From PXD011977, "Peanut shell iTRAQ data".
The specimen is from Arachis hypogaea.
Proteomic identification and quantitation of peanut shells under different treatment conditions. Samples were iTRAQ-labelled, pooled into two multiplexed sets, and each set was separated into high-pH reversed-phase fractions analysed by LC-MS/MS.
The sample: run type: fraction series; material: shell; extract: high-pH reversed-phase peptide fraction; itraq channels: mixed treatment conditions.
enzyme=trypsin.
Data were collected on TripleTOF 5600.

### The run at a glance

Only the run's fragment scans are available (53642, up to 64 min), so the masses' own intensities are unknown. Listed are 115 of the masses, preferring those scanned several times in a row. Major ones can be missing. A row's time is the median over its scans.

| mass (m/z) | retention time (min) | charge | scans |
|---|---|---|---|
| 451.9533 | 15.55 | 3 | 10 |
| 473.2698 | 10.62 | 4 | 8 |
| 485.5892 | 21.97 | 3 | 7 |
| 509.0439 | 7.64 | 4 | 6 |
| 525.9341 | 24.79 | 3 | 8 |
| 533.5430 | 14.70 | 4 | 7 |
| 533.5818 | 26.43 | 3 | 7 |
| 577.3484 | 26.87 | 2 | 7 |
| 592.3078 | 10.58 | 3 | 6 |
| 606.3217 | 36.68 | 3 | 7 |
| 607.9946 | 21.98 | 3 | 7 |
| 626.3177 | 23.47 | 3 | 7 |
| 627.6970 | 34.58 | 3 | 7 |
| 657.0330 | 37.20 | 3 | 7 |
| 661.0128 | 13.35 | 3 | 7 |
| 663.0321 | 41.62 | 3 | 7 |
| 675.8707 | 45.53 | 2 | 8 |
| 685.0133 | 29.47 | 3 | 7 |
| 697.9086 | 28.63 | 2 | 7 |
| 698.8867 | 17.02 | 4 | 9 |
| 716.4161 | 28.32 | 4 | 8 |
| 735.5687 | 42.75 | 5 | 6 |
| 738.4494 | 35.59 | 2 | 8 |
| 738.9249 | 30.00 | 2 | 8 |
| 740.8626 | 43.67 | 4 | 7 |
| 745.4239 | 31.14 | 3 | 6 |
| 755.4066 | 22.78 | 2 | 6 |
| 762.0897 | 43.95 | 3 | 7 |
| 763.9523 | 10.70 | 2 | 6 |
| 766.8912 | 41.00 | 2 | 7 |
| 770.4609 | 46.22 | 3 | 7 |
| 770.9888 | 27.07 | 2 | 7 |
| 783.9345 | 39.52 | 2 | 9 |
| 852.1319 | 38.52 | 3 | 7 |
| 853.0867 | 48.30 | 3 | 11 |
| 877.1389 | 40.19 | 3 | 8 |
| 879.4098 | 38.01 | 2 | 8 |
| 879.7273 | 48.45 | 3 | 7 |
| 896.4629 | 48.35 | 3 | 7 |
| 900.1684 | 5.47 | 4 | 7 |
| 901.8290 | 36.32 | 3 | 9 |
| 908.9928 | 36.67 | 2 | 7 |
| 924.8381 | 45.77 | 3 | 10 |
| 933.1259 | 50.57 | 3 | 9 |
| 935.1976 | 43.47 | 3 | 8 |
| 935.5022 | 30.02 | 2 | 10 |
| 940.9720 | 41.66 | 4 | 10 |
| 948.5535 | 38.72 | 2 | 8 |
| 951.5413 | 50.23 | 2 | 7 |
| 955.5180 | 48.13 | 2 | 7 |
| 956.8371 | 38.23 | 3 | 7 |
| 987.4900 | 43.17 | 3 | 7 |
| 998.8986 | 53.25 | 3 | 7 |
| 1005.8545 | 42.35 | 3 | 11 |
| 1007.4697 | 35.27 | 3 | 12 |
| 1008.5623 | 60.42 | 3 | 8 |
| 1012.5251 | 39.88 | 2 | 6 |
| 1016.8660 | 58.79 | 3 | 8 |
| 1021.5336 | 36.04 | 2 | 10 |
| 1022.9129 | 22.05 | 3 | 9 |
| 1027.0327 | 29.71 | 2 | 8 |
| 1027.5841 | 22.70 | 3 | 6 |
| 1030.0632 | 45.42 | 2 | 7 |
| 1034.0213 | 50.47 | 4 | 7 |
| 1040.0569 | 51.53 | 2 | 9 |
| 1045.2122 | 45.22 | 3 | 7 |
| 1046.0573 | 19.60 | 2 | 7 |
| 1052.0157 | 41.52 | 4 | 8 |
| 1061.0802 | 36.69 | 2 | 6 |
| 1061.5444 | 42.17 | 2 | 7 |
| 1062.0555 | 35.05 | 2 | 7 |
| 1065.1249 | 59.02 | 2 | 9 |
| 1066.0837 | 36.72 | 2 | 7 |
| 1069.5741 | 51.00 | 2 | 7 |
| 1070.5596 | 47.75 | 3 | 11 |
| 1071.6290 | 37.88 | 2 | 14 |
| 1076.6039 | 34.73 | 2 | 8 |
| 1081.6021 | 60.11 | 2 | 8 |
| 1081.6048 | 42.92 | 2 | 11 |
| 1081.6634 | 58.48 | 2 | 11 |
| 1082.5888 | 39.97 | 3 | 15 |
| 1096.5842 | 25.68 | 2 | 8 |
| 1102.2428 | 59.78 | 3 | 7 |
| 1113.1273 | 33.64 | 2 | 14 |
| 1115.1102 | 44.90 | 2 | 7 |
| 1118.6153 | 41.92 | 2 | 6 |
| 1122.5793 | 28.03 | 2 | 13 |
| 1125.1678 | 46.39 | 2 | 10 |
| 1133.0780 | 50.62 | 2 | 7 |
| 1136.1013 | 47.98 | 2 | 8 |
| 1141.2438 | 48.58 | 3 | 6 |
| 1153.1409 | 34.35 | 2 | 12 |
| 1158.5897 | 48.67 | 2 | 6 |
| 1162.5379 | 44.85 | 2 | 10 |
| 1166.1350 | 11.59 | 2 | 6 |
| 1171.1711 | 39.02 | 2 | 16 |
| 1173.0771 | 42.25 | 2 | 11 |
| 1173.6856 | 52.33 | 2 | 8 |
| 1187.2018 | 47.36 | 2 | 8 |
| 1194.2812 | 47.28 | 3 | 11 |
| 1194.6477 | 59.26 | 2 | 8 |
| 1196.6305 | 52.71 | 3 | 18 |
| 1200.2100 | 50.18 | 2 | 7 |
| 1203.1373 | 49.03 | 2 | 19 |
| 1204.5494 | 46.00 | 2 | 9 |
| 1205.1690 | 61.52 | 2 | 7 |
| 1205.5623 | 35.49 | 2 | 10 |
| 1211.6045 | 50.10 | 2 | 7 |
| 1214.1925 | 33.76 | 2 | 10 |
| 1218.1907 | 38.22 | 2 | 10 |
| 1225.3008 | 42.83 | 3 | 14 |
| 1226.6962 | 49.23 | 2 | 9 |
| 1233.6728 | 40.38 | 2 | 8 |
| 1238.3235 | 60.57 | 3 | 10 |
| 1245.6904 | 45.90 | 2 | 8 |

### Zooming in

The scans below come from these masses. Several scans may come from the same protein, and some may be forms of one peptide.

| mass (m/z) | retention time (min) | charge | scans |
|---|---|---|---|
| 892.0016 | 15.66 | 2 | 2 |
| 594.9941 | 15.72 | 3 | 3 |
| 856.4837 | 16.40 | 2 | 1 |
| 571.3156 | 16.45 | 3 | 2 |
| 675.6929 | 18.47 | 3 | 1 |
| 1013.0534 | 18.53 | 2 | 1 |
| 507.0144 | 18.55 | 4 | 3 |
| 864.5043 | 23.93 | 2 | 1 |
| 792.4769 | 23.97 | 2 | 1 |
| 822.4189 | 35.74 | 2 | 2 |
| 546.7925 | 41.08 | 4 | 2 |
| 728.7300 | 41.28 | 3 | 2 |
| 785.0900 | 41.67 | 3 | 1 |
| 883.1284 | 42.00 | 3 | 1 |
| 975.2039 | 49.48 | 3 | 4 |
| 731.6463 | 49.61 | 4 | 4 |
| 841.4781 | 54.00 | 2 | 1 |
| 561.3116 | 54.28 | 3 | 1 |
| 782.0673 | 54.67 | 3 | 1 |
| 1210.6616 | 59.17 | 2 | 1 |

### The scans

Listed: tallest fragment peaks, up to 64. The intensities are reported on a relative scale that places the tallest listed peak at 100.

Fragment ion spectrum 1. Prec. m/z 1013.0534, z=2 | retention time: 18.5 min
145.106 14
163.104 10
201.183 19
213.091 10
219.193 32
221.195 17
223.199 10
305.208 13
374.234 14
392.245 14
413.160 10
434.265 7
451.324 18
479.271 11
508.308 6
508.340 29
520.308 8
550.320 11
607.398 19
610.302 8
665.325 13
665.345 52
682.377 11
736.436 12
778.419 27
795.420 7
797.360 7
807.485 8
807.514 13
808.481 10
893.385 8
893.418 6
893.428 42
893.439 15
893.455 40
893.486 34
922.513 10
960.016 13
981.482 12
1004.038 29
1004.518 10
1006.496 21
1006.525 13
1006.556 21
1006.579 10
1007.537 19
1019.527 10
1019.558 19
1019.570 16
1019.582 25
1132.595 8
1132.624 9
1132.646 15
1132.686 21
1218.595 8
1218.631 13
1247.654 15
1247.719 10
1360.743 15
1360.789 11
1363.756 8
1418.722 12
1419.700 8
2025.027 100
Peak labels: 665.345 = b(4), 893.455 = b(6), 508.340 = y(2), 1004.038 = parent-H2O^2, 778.419 = b(5), 607.398 = y(3), 451.324 = y(1), 1019.570 = y(7), 1247.654 = y(9), 1132.646 = y(8), 1360.743 = y(10), 392.245 = b(1), 1006.525 = b(7), 1218.631 = b(9), 736.436 = y(4), 1418.722 = b(11), 479.271 = b(2), 550.320 = b(3), 922.513 = y(6), 807.485 = y(5)
Proposed peptide: [iTRAQ8plex]-SSADIDLPDAEVGK[iTRAQ8plex]
Reliability: 0.99
Next best: none in contention
Protein: glutamate--tRNA ligase (Ahy_A09g045063, A0A445BLF5)

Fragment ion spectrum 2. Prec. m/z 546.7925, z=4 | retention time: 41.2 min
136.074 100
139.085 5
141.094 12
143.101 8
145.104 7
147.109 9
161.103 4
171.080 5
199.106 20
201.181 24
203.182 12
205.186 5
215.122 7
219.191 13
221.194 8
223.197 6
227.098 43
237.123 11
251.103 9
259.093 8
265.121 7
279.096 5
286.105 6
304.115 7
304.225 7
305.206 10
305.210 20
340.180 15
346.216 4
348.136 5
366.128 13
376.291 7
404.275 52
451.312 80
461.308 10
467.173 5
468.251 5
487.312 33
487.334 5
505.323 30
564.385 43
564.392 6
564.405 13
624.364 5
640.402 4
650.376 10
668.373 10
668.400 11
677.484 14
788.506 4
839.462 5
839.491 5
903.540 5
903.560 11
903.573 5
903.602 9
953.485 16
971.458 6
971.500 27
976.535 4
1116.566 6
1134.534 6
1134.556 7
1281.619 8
Peak labels: 136.074 = imm(Y), 451.312 = y(1), 404.275 = b(1), 487.312 = b(2)-H2O, 505.323 = b(2), 971.500 = b(6), 305.210 = whole tag, 953.485 = b(6)-H2O, 677.484 = y(3), 366.128 = int(SDY), 564.405 = y(2), 668.400 = b(3), 650.376 = b(3)-H2O, 251.103 = int(DY-CO), 1281.619 = b(8), 376.291 = a(1), 1134.556 = b(7), 1116.566 = b(7)-H2O, 903.573 = y(5), 467.173 = int(YTSD), 279.096 = int(DY), 788.506 = y(4)-H2O, 640.402 = a(3)
Proposed peptide: [iTRAQ8plex]-VTYTSDYFPELLK[iTRAQ8plex]
Reliability: 0.99
Next best: none in contention
Protein: glutamate--tRNA ligase (Ahy_A09g045063, A0A445BLF5)

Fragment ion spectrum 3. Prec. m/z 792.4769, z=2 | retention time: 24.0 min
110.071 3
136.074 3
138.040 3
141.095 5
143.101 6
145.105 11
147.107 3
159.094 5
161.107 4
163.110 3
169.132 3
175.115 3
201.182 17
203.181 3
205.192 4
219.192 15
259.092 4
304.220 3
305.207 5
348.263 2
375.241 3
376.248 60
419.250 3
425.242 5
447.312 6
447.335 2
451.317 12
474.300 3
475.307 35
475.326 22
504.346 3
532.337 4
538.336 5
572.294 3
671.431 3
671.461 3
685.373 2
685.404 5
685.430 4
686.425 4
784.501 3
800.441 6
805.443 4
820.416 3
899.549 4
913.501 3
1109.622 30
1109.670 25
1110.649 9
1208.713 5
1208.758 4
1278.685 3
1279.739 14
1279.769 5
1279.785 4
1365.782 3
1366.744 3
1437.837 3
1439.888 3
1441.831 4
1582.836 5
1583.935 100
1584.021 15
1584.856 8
Peak labels: 376.248 = b(1), 1109.670 = y(7), 475.326 = b(2), 451.317 = y(1), 800.441 = y(4), 425.242 = int(PVID), 1208.713 = y(8), 899.549 = b(6), 685.430 = y(3), 671.431 = b(4)
Proposed peptide: [iTRAQ8plex]-AVPVIDFSK[iTRAQ8plex]
Reliability: 0.99
Next best: none in contention
Protein: aminocyclopropanecarboxylate oxidase (Ahy_A07g033775, A0A445CAG0)

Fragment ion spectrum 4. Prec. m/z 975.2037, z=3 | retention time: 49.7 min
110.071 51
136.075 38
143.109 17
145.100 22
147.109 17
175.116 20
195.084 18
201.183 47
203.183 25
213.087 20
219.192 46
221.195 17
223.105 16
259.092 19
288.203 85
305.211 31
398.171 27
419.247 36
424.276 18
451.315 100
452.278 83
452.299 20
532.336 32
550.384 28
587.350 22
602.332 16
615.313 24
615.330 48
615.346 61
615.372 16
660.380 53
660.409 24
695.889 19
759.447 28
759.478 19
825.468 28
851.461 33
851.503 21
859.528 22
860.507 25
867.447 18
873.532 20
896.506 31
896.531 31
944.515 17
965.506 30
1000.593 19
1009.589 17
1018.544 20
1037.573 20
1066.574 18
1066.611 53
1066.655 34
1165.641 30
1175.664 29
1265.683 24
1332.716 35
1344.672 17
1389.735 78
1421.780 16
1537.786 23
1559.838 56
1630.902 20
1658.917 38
Peak labels: 451.315 = y(1), 452.278 = b(1), 1389.735 = b(10), 615.346 = b(2), 1559.838 = b(12), 1066.611 = b(7), 110.071 = imm(H), 1658.917 = b(13), 136.075 = imm(Y), 1332.716 = b(9), 851.461 = y(5), 305.211 = whole tag, 896.506 = b(5), 825.468 = b(4), 550.384 = y(2), 1265.683 = y(9), 587.350 = a(2), 1037.573 = y(7), 195.084 = int(GH), 424.276 = a(1), 1009.589 = b(6), 1421.780 = y(11), 602.332 = b(8)^2
Proposed peptide: [iTRAQ8plex]-FYPLALGHEGIGVVESVGDEVK[iTRAQ8plex]
Reliability: 0.99
Next best: none in contention
Protein: Enoyl reductase (ER) domain-containing protein (Ahy_B03g067565, A0A445A786)

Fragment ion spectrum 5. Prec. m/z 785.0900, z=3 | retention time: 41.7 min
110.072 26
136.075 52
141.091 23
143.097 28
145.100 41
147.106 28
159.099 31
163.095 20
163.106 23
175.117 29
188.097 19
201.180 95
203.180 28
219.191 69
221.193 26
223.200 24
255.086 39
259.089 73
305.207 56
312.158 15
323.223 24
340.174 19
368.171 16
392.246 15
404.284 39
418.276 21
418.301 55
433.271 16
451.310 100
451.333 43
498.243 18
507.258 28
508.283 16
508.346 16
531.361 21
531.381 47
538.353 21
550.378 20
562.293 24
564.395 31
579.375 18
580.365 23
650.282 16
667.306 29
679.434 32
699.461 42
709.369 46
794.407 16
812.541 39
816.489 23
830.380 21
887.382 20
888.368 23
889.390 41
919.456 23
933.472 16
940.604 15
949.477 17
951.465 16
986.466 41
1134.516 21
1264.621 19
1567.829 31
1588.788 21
Peak labels: 451.310 = y(1), 709.369 = b(3), 679.434 = y(3), 110.072 = imm(H), 816.489 = y(4), 550.378 = y(2), 433.271 = b(1)
Proposed peptide: [iTRAQ8plex]-QEFPLQELFTHEVK[iTRAQ8plex]
Reliability: 0.90
Next best: none in contention
Protein: Enoyl reductase (ER) domain-containing protein (Ahy_B03g067565, A0A445A786)

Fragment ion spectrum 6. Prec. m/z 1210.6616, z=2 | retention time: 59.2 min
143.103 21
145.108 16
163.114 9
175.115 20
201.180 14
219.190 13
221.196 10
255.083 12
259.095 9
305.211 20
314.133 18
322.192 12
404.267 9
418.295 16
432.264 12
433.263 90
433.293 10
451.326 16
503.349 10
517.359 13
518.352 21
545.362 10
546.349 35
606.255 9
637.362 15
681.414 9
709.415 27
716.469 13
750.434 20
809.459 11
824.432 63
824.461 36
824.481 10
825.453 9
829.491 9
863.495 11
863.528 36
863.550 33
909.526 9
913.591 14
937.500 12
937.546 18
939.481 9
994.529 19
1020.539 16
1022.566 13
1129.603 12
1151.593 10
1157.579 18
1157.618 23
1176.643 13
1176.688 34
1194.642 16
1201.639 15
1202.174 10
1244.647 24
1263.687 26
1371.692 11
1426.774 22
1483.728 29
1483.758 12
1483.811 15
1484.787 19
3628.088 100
Peak labels: 433.263 = b(1), 824.432 = b(4), 863.528 = y(7), 546.349 = b(2), 709.415 = b(3), 1263.687 = y(11), 1244.647 = b(8), 1157.618 = b(7), 1426.774 = y(12), 518.352 = a(2), 750.434 = y(6), 175.115 = y(1), 305.211 = whole tag, 994.529 = y(17)^2, 314.133 = int(PTD), 937.546 = b(5), 637.362 = y(5), 1201.639 = parent-H2O^2, 1176.643 = y(10), 1483.758 = y(13), 322.192 = y(2), 909.526 = a(5), 681.414 = a(3)
Proposed peptide: [iTRAQ8plex]-QLYDLGYSPTDIITTIFR
Reliability: 0.99
Next best: none in contention
Protein: AAA+ ATPase domain-containing protein (Ahy_A01g002334, A0A445EQV1)

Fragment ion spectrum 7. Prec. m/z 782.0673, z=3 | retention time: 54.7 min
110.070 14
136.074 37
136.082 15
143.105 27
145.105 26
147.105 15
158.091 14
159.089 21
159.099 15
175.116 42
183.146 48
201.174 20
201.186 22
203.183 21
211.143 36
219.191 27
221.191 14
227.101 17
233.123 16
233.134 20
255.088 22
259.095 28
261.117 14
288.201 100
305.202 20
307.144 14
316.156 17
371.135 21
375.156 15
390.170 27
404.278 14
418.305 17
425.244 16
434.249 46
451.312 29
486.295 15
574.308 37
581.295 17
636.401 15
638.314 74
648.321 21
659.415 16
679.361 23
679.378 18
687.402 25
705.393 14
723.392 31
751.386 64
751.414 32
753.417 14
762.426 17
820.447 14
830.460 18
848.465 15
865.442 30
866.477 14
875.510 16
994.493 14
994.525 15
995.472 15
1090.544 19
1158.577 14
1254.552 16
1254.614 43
Peak labels: 288.201 = y(2), 638.314 = b(3), 751.386 = b(4), 434.249 = b(1), 1254.614 = y(9), 175.116 = y(1), 136.074 = imm(Y), 574.308 = b(3)-CH4SO, 723.392 = a(4), 865.442 = y(6), 159.089 = imm(W), 679.378 = y(5), 581.295 = b(2), 848.465 = b(5), 994.493 = y(7), 158.091 = y(1)-NH3, 820.447 = a(5)
Proposed peptide: [iTRAQ8plex]-EM[Oxidation]GLPLEPYEWYLDLR
Reliability: 0.99
Next best: none in contention
Protein: asparagine--tRNA ligase (Ahy_B03g064722, A0A445A062)

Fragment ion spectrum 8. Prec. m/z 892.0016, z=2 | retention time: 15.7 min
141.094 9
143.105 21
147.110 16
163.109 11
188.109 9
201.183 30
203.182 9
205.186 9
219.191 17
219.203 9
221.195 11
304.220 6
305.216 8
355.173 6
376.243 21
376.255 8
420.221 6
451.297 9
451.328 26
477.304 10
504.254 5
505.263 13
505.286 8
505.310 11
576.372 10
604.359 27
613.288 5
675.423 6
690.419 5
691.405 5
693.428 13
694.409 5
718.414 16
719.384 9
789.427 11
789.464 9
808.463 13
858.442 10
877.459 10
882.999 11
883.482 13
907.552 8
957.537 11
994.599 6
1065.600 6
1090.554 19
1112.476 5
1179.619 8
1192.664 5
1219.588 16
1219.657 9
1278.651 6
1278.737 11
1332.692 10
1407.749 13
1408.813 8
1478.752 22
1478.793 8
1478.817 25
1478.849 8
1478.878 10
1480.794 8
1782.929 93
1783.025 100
Peak labels: 604.359 = b(3), 1090.554 = b(8), 1219.588 = b(9), 718.414 = b(4), 1407.749 = y(10), 808.463 = y(4), 693.428 = y(3), 883.482 = parent-NH3^2, 882.999 = parent-H2O^2, 1278.737 = y(9), 957.537 = b(7)-H2O, 789.427 = b(5), 576.372 = a(3), 477.304 = a(2), 858.442 = b(6)-H2O, 1332.692 = b(10), 1179.619 = y(8), 907.552 = y(5), 376.255 = b(1), 505.286 = b(2), 1065.600 = y(7), 675.423 = y(3)-H2O
Proposed peptide: [iTRAQ8plex]-AEVNASVDELK[iTRAQ8plex]
Reliability: 0.99
Next best: none in contention
Protein: asparagine--tRNA ligase (Ahy_B03g064722, A0A445A062)

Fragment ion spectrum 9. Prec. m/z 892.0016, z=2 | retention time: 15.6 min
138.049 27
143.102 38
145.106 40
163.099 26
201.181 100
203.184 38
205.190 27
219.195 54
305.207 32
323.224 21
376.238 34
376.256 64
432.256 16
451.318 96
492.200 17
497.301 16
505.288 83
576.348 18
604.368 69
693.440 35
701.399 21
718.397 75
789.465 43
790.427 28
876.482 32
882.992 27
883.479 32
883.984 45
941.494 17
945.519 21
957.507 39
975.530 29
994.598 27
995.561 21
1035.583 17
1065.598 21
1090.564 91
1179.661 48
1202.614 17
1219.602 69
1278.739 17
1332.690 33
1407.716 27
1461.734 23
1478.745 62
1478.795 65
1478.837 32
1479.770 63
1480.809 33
Same precursor as scan 8 and at about the same time. Shared peaks include that scan's b(3), b(4), b(8), b(9), b(10), y(3), y(7) and y(9).
Peak labels: 451.318 = y(1), 1090.564 = b(8), 505.288 = b(2), 718.397 = b(4), 604.368 = b(3), 1219.602 = b(9), 376.256 = b(1), 1179.661 = y(8), 883.984 = parent-NH3^2 13C, 693.440 = y(3), 1332.690 = b(10), 876.482 = b(6), 883.479 = parent-NH3^2, 975.530 = b(7), 882.992 = parent-H2O^2, 1065.598 = y(7), 1278.739 = y(9)
Proposed peptide: [iTRAQ8plex]-AEVNASVDELK[iTRAQ8plex]
Reliability: 0.99
Next best: none in contention
Protein: asparagine--tRNA ligase (Ahy_B03g064722, A0A445A062)

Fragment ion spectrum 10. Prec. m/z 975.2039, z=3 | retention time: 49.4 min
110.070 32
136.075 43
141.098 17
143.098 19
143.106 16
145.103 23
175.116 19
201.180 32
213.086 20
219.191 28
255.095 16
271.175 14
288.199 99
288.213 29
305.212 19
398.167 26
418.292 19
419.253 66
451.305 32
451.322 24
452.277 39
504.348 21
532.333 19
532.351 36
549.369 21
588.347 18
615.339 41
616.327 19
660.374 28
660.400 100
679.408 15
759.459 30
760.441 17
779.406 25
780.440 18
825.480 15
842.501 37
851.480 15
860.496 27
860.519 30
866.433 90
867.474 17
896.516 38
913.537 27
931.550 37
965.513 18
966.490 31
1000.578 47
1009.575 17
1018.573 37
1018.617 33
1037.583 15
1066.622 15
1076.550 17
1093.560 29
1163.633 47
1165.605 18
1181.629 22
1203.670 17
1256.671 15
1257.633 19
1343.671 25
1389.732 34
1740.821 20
The same precursor as scan 4 and at about the same time. Shared peaks include scan 4's b(2), b(4), b(5), b(7), b(10), y(1), y(5) and y(7).
Peak labels: 136.075 = imm(Y), 615.339 = b(2), 452.277 = b(1), 896.516 = b(5), 1389.732 = b(10), 110.070 = imm(H), 451.322 = y(1), 305.212 = whole tag, 780.440 = b(12)^2, 1203.670 = b(8), 1066.622 = b(7), 851.480 = y(5), 825.480 = b(4), 1037.583 = y(7)
Proposed peptide: [iTRAQ8plex]-FYPLALGHEGIGVVESVGDEVK[iTRAQ8plex]
Reliability: 0.99
Next best: none in contention
Protein: Enoyl reductase (ER) domain-containing protein (Ahy_B03g067565, A0A445A786)
Likely interfering peptide: [iTRAQ8plex]-NLQVTASYPDGQSYQVSYNVDLR/3 at m/z 974.49, with 660.400 = b(3), 779.406 = y(6), 866.433 = y(7), 931.550 = b(6), 1093.560 = y(9), 1740.821 = y(15)

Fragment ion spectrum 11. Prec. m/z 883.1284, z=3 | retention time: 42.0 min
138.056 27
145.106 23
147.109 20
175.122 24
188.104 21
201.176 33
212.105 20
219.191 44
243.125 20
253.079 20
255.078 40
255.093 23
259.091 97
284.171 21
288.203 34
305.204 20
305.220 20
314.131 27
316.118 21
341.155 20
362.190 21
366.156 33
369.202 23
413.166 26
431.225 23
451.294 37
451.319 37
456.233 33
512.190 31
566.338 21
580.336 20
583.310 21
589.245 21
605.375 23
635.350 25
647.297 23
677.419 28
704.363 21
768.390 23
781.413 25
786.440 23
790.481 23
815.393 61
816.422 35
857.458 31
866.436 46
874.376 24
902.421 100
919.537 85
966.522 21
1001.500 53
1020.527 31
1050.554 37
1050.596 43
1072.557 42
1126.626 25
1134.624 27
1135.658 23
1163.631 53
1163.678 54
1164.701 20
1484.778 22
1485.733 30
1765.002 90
Peak labels: 902.421 = y(10), 919.537 = b(6), 815.393 = y(9), 1163.678 = b(8), 1001.500 = y(11), 1050.596 = b(7), 1072.557 = y(12), 677.419 = b(4), 175.122 = y(1), 583.310 = int(PTDVAV)
Proposed peptide: [iTRAQ8plex]-VTTAIEMLPTDVAVSPAGTAGEGR
Reliability: 0.90
Next best: none in contention
Protein: SUN domain-containing protein (Ahy_A01g000149, A0A445EJN7)

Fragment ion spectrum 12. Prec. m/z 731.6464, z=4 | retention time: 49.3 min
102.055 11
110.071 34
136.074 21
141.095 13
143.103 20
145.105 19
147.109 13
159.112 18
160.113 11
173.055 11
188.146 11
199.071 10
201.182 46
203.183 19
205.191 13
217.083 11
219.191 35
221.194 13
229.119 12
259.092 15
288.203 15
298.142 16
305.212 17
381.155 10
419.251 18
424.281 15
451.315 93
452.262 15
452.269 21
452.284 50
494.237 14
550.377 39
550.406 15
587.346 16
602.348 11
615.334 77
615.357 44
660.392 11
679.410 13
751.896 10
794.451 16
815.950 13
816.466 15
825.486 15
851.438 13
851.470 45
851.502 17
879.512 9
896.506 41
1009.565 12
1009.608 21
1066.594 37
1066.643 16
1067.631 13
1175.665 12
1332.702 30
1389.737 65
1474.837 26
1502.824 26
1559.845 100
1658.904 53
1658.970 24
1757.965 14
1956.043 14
Same neutral mass as scan 4, at another charge and at about the same time. The peaks in common include that scan's b(6), b(9), b(10), b(12), b(13), y(1), y(2) and y(5).
Peak labels: 1559.845 = b(12), 451.315 = y(1), 615.334 = b(2), 1389.737 = b(10), 1658.904 = b(13), 452.284 = b(1), 851.470 = y(5), 896.506 = b(5), 550.377 = y(2), 110.071 = imm(H), 1332.702 = b(9), 1502.824 = b(11), 136.074 = imm(Y), 1009.608 = b(6), 305.212 = whole tag, 587.346 = a(2), 794.451 = y(4), 1066.643 = b(7), 825.486 = b(4), 424.281 = a(1), 1956.043 = b(16)-H2O, 1757.965 = b(14), 229.119 = int(VE), 102.055 = imm(E), 173.055 = int(GD), 602.348 = b(8)^2, 879.512 = b(14)^2
Proposed peptide: [iTRAQ8plex]-FYPLALGHEGIGVVESVGDEVK[iTRAQ8plex]
Reliability: 0.99
Next best: none in contention
Protein: Enoyl reductase (ER) domain-containing protein (Ahy_B03g067565, A0A445A786)

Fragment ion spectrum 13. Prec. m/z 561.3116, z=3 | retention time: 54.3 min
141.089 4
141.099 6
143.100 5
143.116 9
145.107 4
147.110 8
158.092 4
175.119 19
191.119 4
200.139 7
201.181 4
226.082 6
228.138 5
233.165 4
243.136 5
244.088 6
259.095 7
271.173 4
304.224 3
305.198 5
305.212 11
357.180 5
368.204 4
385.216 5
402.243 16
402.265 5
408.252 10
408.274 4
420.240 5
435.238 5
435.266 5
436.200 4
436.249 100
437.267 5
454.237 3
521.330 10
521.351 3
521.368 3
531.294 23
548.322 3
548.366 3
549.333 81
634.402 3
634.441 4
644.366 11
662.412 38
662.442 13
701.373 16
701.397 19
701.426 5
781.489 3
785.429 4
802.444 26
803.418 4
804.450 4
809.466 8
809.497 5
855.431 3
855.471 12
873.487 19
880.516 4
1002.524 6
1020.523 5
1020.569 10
Peak labels: 436.249 = b(1), 549.333 = b(2), 662.412 = b(3), 802.444 = y(7), 531.294 = y(4), 701.397 = y(6), 873.487 = y(8), 175.119 = y(1), 402.243 = y(3), 855.471 = y(8)-H2O, 305.212 = whole tag, 644.366 = y(5), 408.252 = a(1), 1020.569 = b(7)-H2O, 1002.524 = y(9)-H2O, 385.216 = y(3)-NH3, 809.497 = b(4), 271.173 = y(2)-NH3, 158.092 = y(1)-NH3, 785.429 = y(7)-NH3, 880.516 = b(5), 781.489 = a(4), 521.351 = a(2)
Proposed peptide: [iTRAQ8plex]-MILFATGLENIR
Reliability: 0.99
Next best: none in contention
Protein: asparagine--tRNA ligase (Ahy_B03g064722, A0A445A062)

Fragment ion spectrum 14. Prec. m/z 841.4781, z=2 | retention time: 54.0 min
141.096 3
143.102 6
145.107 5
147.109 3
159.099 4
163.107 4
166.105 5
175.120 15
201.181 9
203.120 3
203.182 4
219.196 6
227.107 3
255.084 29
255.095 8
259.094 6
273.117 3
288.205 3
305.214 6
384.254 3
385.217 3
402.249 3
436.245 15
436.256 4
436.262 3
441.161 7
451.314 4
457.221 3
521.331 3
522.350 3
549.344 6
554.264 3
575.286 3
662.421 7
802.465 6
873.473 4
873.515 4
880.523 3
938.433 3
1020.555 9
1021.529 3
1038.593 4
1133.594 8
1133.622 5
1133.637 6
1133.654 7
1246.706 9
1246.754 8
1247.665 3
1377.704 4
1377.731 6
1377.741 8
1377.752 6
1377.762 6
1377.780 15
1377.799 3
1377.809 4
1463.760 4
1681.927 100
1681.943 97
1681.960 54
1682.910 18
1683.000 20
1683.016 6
Same neutral mass as scan 13, in a different charge state and at about the same time. Recurring here: that scan's b(1), b(2), b(3), b(5), y(1), y(3) and y(8).
Peak labels: 1681.960 = parent, 175.120 = y(1), 1020.555 = y(9), 1246.706 = y(11), 1377.741 = b(10)-NH3, 662.421 = b(3), 1133.654 = b(8)-H2O, 1133.637 = y(10), 305.214 = whole tag, 549.344 = b(2), 873.473 = y(8), 436.256 = b(1), 1038.593 = b(7), 402.249 = y(3), 880.523 = b(5), 385.217 = y(3)-NH3, 288.205 = y(2)
Proposed peptide: [iTRAQ8plex]-MILFATGLENIR
Reliability: 0.90
Next best: none in contention
Protein: asparagine--tRNA ligase (Ahy_B03g064722, A0A445A062)

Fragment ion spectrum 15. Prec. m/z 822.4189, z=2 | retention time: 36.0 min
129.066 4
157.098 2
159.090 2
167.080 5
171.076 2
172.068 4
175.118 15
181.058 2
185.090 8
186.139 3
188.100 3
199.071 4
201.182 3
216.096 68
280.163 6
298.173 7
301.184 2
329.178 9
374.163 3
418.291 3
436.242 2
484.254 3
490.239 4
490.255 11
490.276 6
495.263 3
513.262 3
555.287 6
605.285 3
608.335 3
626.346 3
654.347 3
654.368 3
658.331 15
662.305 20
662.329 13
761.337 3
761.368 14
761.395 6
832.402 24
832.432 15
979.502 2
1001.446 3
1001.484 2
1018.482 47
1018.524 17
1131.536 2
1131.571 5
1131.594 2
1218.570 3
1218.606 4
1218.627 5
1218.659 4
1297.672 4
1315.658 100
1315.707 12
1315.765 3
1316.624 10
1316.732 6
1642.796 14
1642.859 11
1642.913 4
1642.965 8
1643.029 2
Peak labels: 1315.658 = y(12), 216.096 = b(2), 1018.482 = y(9), 832.402 = y(8), 662.305 = y(6), 175.118 = y(1), 658.331 = y(12)^2, 761.368 = y(7), 490.255 = y(4), 329.178 = b(3), 185.090 = int(PS), 298.173 = int(IPS), 555.287 = int(PSIWA), 280.163 = int(IPS-H2O), 167.080 = int(PS-H2O), 1131.571 = y(10), 199.071 = b(2)-NH3, 1218.606 = y(11), 605.285 = y(5), 608.335 = b(6)-H2O, 626.346 = b(6), 188.100 = a(2), 484.254 = int(PSIW), 374.163 = y(3)-NH3, 1001.446 = y(9)-NH3, 513.262 = b(5), 159.090 = imm(W), 301.184 = a(3), 157.098 = int(VG)
Proposed peptide: TNIPSIWAVGDVTDR
Reliability: 0.99
Next best: none in contention
Protein: Glutathione reductase (Ahy_A05g021745, A0A445CYF4)

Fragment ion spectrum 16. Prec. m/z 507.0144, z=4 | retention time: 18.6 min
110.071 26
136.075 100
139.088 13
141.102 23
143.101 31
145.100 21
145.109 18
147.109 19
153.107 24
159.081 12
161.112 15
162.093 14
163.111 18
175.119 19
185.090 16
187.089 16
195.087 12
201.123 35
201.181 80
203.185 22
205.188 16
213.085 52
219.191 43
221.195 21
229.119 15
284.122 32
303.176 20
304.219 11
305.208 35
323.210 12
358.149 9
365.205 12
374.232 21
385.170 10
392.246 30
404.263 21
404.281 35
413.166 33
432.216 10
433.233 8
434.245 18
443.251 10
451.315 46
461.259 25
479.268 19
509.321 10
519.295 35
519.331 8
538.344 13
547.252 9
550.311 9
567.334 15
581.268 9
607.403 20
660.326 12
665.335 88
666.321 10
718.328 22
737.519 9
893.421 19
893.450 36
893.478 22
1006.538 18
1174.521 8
The same neutral mass as scan 1, in a different charge state and at about the same time. Recurring here: scan 1's b(1), b(2), b(3), b(4), b(6), b(7), y(1) and y(3).
Peak labels: 665.335 = b(4), 451.315 = y(1), 893.450 = b(6), 305.208 = whole tag, 392.246 = b(1), 461.259 = b(2)-H2O, 607.403 = y(3), 479.268 = b(2), 1006.538 = b(7), 550.311 = b(3)
Proposed peptide: [iTRAQ8plex]-SSADIDLPDAEVGK[iTRAQ8plex]
Reliability: 0.99
Next best: none in contention
Protein: glutamate--tRNA ligase (Ahy_A09g045063, A0A445BLF5)

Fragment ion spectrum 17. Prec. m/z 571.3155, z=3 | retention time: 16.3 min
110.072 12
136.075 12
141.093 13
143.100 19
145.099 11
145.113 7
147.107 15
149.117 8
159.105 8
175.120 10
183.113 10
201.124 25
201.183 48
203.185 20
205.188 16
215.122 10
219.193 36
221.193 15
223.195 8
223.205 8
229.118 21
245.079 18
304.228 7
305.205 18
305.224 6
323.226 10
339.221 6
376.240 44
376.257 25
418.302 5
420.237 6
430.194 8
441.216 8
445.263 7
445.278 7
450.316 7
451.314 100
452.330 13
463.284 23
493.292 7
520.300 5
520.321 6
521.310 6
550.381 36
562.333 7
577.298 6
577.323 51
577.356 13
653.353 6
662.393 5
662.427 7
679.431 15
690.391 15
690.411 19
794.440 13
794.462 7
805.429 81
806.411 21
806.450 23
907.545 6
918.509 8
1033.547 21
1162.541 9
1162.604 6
Peak labels: 451.314 = y(1), 805.429 = b(6), 577.323 = b(4), 550.381 = y(2), 201.124 = int(LD-CO), 376.257 = b(1), 463.284 = b(2), 229.118 = int(LD), 1033.547 = b(8), 690.411 = b(5), 245.079 = int(DE), 679.431 = y(3), 918.509 = b(7), 445.278 = b(2)-H2O, 794.462 = y(4), 445.263 = y(5)-H2O^2, 907.545 = y(5), 1162.604 = b(9), 662.393 = y(3)-NH3, 520.300 = b(3)
Proposed peptide: [iTRAQ8plex]-ASGGLDIDEVK[iTRAQ8plex]
Reliability: 0.99
Next best: none in contention
Protein: SUN domain-containing protein (Ahy_A01g000149, A0A445EJN7)

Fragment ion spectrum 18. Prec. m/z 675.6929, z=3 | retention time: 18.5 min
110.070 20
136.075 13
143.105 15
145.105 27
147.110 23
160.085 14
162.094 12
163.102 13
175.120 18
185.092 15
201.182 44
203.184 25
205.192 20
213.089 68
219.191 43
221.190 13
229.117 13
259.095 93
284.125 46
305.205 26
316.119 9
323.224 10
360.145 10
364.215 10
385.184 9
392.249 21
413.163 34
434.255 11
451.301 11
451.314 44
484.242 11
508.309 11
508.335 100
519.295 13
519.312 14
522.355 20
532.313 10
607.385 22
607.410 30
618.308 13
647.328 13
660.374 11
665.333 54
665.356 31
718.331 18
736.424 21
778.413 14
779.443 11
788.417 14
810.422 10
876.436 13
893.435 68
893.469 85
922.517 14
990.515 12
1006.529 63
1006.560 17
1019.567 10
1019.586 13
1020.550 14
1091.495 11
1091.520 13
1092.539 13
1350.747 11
The same neutral mass as scan 16, at another charge and at about the same time. The peaks in common include scan 16's b(1), b(4), b(6), b(7), y(1) and y(3).
Peak labels: 508.335 = y(2), 893.435 = b(6), 1006.529 = b(7), 665.333 = b(4), 284.125 = int(PDA), 451.314 = y(1), 413.163 = int(PDAE), 607.410 = y(3), 392.249 = b(1), 922.517 = y(6), 778.413 = b(5), 647.328 = b(4)-H2O, 1019.567 = y(7), 532.313 = b(3)-H2O
Proposed peptide: [iTRAQ8plex]-SSADIDLPDAEVGK[iTRAQ8plex]
Reliability: 0.99
Next best: none in contention
Protein: glutamate--tRNA ligase (Ahy_A09g045063, A0A445BLF5)

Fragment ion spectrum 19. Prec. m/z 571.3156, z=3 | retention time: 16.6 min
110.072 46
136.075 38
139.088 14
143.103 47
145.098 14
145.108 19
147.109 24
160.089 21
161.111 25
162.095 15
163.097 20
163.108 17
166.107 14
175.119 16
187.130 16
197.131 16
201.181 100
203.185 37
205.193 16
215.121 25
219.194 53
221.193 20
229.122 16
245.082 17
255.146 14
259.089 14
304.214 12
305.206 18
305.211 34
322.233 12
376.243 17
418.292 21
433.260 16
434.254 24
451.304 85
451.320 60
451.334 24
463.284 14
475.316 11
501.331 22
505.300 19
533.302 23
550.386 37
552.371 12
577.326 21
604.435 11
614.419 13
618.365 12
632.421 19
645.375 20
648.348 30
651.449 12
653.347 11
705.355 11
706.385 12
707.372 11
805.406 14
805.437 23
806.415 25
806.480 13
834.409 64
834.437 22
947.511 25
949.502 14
The same precursor as scan 17 and at about the same time. Shared peaks include that scan's b(2), b(4), b(6), y(1) and y(2).
Peak labels: 451.320 = y(1), 550.386 = y(2), 305.211 = whole tag, 805.437 = b(6), 577.326 = b(4), 463.284 = b(2)
Proposed peptide: [iTRAQ8plex]-ASGGLDIDEVK[iTRAQ8plex]
Reliability: 0.90
Next best: none in contention
Protein: SUN domain-containing protein (Ahy_A01g000149, A0A445EJN7)

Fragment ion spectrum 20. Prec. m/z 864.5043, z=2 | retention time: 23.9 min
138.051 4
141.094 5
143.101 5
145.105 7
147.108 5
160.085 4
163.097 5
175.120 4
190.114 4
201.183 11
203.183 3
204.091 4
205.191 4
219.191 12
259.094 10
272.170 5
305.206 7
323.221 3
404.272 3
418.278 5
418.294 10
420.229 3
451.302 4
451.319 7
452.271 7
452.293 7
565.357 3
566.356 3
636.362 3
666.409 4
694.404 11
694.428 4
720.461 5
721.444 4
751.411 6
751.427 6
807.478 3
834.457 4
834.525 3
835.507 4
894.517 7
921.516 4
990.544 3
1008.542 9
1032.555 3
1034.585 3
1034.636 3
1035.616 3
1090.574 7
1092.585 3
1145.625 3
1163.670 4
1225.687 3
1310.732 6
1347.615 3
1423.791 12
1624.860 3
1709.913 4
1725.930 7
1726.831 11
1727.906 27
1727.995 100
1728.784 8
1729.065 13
Peak labels: 1727.995 = parent, 694.404 = b(3), 418.294 = b(1), 451.319 = y(1), 452.271 = y(6)-H2O^2, 894.517 = b(5), 1310.732 = y(9), 1163.670 = y(8), 921.516 = y(6), 666.409 = a(3), 565.357 = b(2), 1145.625 = y(8)-H2O, 807.478 = b(4)
Proposed peptide: [iTRAQ8plex]-IFEISPSAQK[iTRAQ8plex]
Reliability: 0.65
Next best: none in contention
Protein: Non-symbiotic hemoglobin (GLB1, A0A342LJ68), if the peptide is right

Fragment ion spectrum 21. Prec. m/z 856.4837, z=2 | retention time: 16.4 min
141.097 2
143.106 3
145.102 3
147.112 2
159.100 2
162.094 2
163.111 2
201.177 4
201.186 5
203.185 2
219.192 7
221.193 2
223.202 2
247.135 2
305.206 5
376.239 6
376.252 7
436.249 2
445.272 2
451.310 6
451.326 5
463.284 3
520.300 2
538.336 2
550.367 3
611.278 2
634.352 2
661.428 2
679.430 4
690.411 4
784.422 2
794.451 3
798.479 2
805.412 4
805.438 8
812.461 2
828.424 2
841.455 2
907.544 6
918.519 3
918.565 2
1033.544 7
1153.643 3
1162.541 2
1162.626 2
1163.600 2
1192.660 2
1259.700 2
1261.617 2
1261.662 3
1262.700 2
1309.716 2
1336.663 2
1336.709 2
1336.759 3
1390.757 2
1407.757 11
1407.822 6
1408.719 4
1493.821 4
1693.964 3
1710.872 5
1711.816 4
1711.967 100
Same neutral mass as scan 19, in a different charge state and at about the same time. Recurring here: that scan's b(2), b(6) and y(1).
Peak labels: 1711.967 = parent, 805.438 = b(6), 376.252 = b(1), 1033.544 = b(8), 451.310 = y(1), 907.544 = y(5), 690.411 = b(5), 679.430 = y(3), 794.451 = y(4), 918.519 = b(7), 463.284 = b(2), 1261.662 = b(10), 1192.660 = y(8), 1336.709 = y(10), 445.272 = b(2)-H2O, 661.428 = y(3)-H2O, 520.300 = b(3)
Proposed peptide: [iTRAQ8plex]-ASGGLDIDEVK[iTRAQ8plex]
Reliability: 0.99
Next best: none in contention
Protein: SUN domain-containing protein (Ahy_A01g000149, A0A445EJN7)

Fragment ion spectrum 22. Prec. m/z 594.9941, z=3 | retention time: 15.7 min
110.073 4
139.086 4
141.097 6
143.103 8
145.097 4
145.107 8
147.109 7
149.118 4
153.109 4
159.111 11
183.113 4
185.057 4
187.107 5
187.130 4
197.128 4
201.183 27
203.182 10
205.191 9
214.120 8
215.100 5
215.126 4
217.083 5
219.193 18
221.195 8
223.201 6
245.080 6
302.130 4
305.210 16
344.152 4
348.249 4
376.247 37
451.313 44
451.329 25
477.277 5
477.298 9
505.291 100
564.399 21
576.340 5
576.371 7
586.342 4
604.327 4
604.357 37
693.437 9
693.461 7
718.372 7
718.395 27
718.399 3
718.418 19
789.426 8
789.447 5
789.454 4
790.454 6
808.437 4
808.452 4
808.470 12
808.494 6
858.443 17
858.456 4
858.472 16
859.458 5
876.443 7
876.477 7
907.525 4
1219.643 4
The same neutral mass as scan 8, at another charge and at about the same time. The peaks in common include that scan's b(1), b(2), b(3), b(4), y(3) and y(4).
Peak labels: 505.291 = b(2), 451.313 = y(1), 604.357 = b(3), 376.247 = b(1), 564.399 = y(2), 305.210 = whole tag, 808.470 = y(4), 159.111 = int(SV-CO), 693.437 = y(3), 477.298 = a(2), 876.477 = b(6), 576.371 = a(3), 790.454 = y(4)-H2O, 187.107 = int(SV), 789.447 = b(5), 859.458 = b(6)-NH3, 215.100 = int(VD), 586.342 = b(3)-H2O, 348.249 = a(1), 858.456 = b(6)-H2O, 302.130 = int(SVD), 907.525 = y(5), 718.399 = b(4)
Proposed peptide: [iTRAQ8plex]-AEVNASVDELK[iTRAQ8plex]
Reliability: 0.99
Next best: none in contention
Protein: asparagine--tRNA ligase (Ahy_B03g064722, A0A445A062)

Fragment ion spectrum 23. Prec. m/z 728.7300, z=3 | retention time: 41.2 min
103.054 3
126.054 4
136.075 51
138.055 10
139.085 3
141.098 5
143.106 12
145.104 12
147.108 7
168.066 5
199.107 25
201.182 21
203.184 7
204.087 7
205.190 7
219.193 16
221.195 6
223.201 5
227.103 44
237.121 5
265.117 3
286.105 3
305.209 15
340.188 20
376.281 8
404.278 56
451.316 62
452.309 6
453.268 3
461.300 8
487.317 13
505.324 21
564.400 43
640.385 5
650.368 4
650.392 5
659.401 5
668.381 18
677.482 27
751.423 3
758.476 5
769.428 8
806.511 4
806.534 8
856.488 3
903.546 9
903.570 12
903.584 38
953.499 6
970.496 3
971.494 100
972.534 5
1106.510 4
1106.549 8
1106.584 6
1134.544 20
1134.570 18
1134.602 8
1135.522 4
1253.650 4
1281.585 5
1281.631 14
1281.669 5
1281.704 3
Same neutral mass as scan 2, in a different charge state and at about the same time. The peaks in common include scan 2's b(2), b(6), b(7), b(8), y(1), y(2), y(3) and y(5).
Peak labels: 971.494 = b(6), 451.316 = y(1), 404.278 = b(1), 136.075 = imm(Y), 227.103 = int(PE), 564.400 = y(2), 903.584 = y(5), 677.482 = y(3), 199.107 = int(PE-CO), 505.324 = b(2), 340.188 = int(PEL), 1134.570 = b(7), 668.381 = b(3), 305.209 = whole tag, 1281.631 = b(8), 487.317 = b(2)-H2O, 806.534 = y(4), 376.281 = a(1), 769.428 = b(4), 953.499 = b(6)-H2O, 237.121 = int(TY-CO), 650.392 = b(3)-H2O, 640.385 = a(3), 265.117 = int(TY), 751.423 = b(4)-H2O, 856.488 = b(5), 453.268 = int(PELL)
Proposed peptide: [iTRAQ8plex]-VTYTSDYFPELLK[iTRAQ8plex]
Reliability: 0.99
Next best: none in contention
Protein: glutamate--tRNA ligase (Ahy_A09g045063, A0A445BLF5)

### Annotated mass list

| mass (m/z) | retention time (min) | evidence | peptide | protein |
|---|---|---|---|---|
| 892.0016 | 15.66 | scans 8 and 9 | [iTRAQ8plex]-AEVNASVDELK[iTRAQ8plex] | asparagine--tRNA ligase (A0A445A062) |
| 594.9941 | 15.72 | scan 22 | [iTRAQ8plex]-AEVNASVDELK[iTRAQ8plex] | asparagine--tRNA ligase (A0A445A062) |
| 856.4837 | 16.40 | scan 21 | [iTRAQ8plex]-ASGGLDIDEVK[iTRAQ8plex] | SUN domain-containing protein (A0A445EJN7) |
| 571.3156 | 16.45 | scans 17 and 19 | [iTRAQ8plex]-ASGGLDIDEVK[iTRAQ8plex] | SUN domain-containing protein (A0A445EJN7) |
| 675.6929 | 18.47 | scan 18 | [iTRAQ8plex]-SSADIDLPDAEVGK[iTRAQ8plex] | glutamate--tRNA ligase (A0A445BLF5) |
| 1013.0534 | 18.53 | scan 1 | [iTRAQ8plex]-SSADIDLPDAEVGK[iTRAQ8plex] | glutamate--tRNA ligase (A0A445BLF5) |
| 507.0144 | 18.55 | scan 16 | [iTRAQ8plex]-SSADIDLPDAEVGK[iTRAQ8plex] | glutamate--tRNA ligase (A0A445BLF5) |
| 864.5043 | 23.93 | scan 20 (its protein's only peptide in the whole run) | [iTRAQ8plex]-IFEISPSAQK[iTRAQ8plex] (uncertain) | GLB1, if the peptide is right (rests on one peptide) |
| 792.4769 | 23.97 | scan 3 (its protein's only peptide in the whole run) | [iTRAQ8plex]-AVPVIDFSK[iTRAQ8plex] | aminocyclopropanecarboxylate oxidase (A0A445CAG0) (rests on one peptide) |
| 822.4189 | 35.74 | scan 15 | TNIPSIWAVGDVTDR | Glutathione reductase (A0A445CYF4) |
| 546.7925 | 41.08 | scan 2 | [iTRAQ8plex]-VTYTSDYFPELLK[iTRAQ8plex] | glutamate--tRNA ligase (A0A445BLF5) |
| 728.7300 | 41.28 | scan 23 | [iTRAQ8plex]-VTYTSDYFPELLK[iTRAQ8plex] | glutamate--tRNA ligase (A0A445BLF5) |
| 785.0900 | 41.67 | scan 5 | [iTRAQ8plex]-QEFPLQELFTHEVK[iTRAQ8plex] | Enoyl reductase (ER) domain-containing protein (A0A445A786) |
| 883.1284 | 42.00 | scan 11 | [iTRAQ8plex]-VTTAIEMLPTDVAVSPAGTAGEGR | SUN domain-containing protein (A0A445EJN7) |
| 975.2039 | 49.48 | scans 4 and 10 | [iTRAQ8plex]-FYPLALGHEGIGVVESVGDEVK[iTRAQ8plex] | Enoyl reductase (ER) domain-containing protein (A0A445A786) |
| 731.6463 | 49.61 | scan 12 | [iTRAQ8plex]-FYPLALGHEGIGVVESVGDEVK[iTRAQ8plex] | Enoyl reductase (ER) domain-containing protein (A0A445A786) |
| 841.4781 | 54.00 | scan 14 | [iTRAQ8plex]-MILFATGLENIR | asparagine--tRNA ligase (A0A445A062) |
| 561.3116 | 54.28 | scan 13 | [iTRAQ8plex]-MILFATGLENIR | asparagine--tRNA ligase (A0A445A062) |
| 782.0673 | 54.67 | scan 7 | [iTRAQ8plex]-EM[Oxidation]GLPLEPYEWYLDLR | asparagine--tRNA ligase (A0A445A062) |
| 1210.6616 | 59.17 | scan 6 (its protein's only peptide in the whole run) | [iTRAQ8plex]-QLYDLGYSPTDIITTIFR | AAA+ ATPase domain-containing protein (A0A445EQV1) (rests on one peptide) |

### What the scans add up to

- Scans 1, 2, 16, 18 and 23: 2 peptides of glutamate--tRNA ligase (Ahy_A09g045063, A0A445BLF5). These scans cover residues 791-804 and 873-885 of its 1311 residues.
- Scans 4, 5, 10 and 12: 2 peptides of Enoyl reductase (ER) domain-containing protein (Ahy_B03g067565, A0A445A786). These scans cover residues 180-201 and 457-470 of its 493 residues.
- Scans 7, 8, 9, 13, 14 and 22: 3 peptides of asparagine--tRNA ligase (Ahy_B03g064722, A0A445A062). These scans cover residues 253-263, 545-560 and 577-588 of its 602 residues.
- Scans 11, 17, 19 and 21: 2 peptides of SUN domain-containing protein (Ahy_A01g000149, A0A445EJN7). These scans cover residues 23-46 and 243-253 of its 460 residues.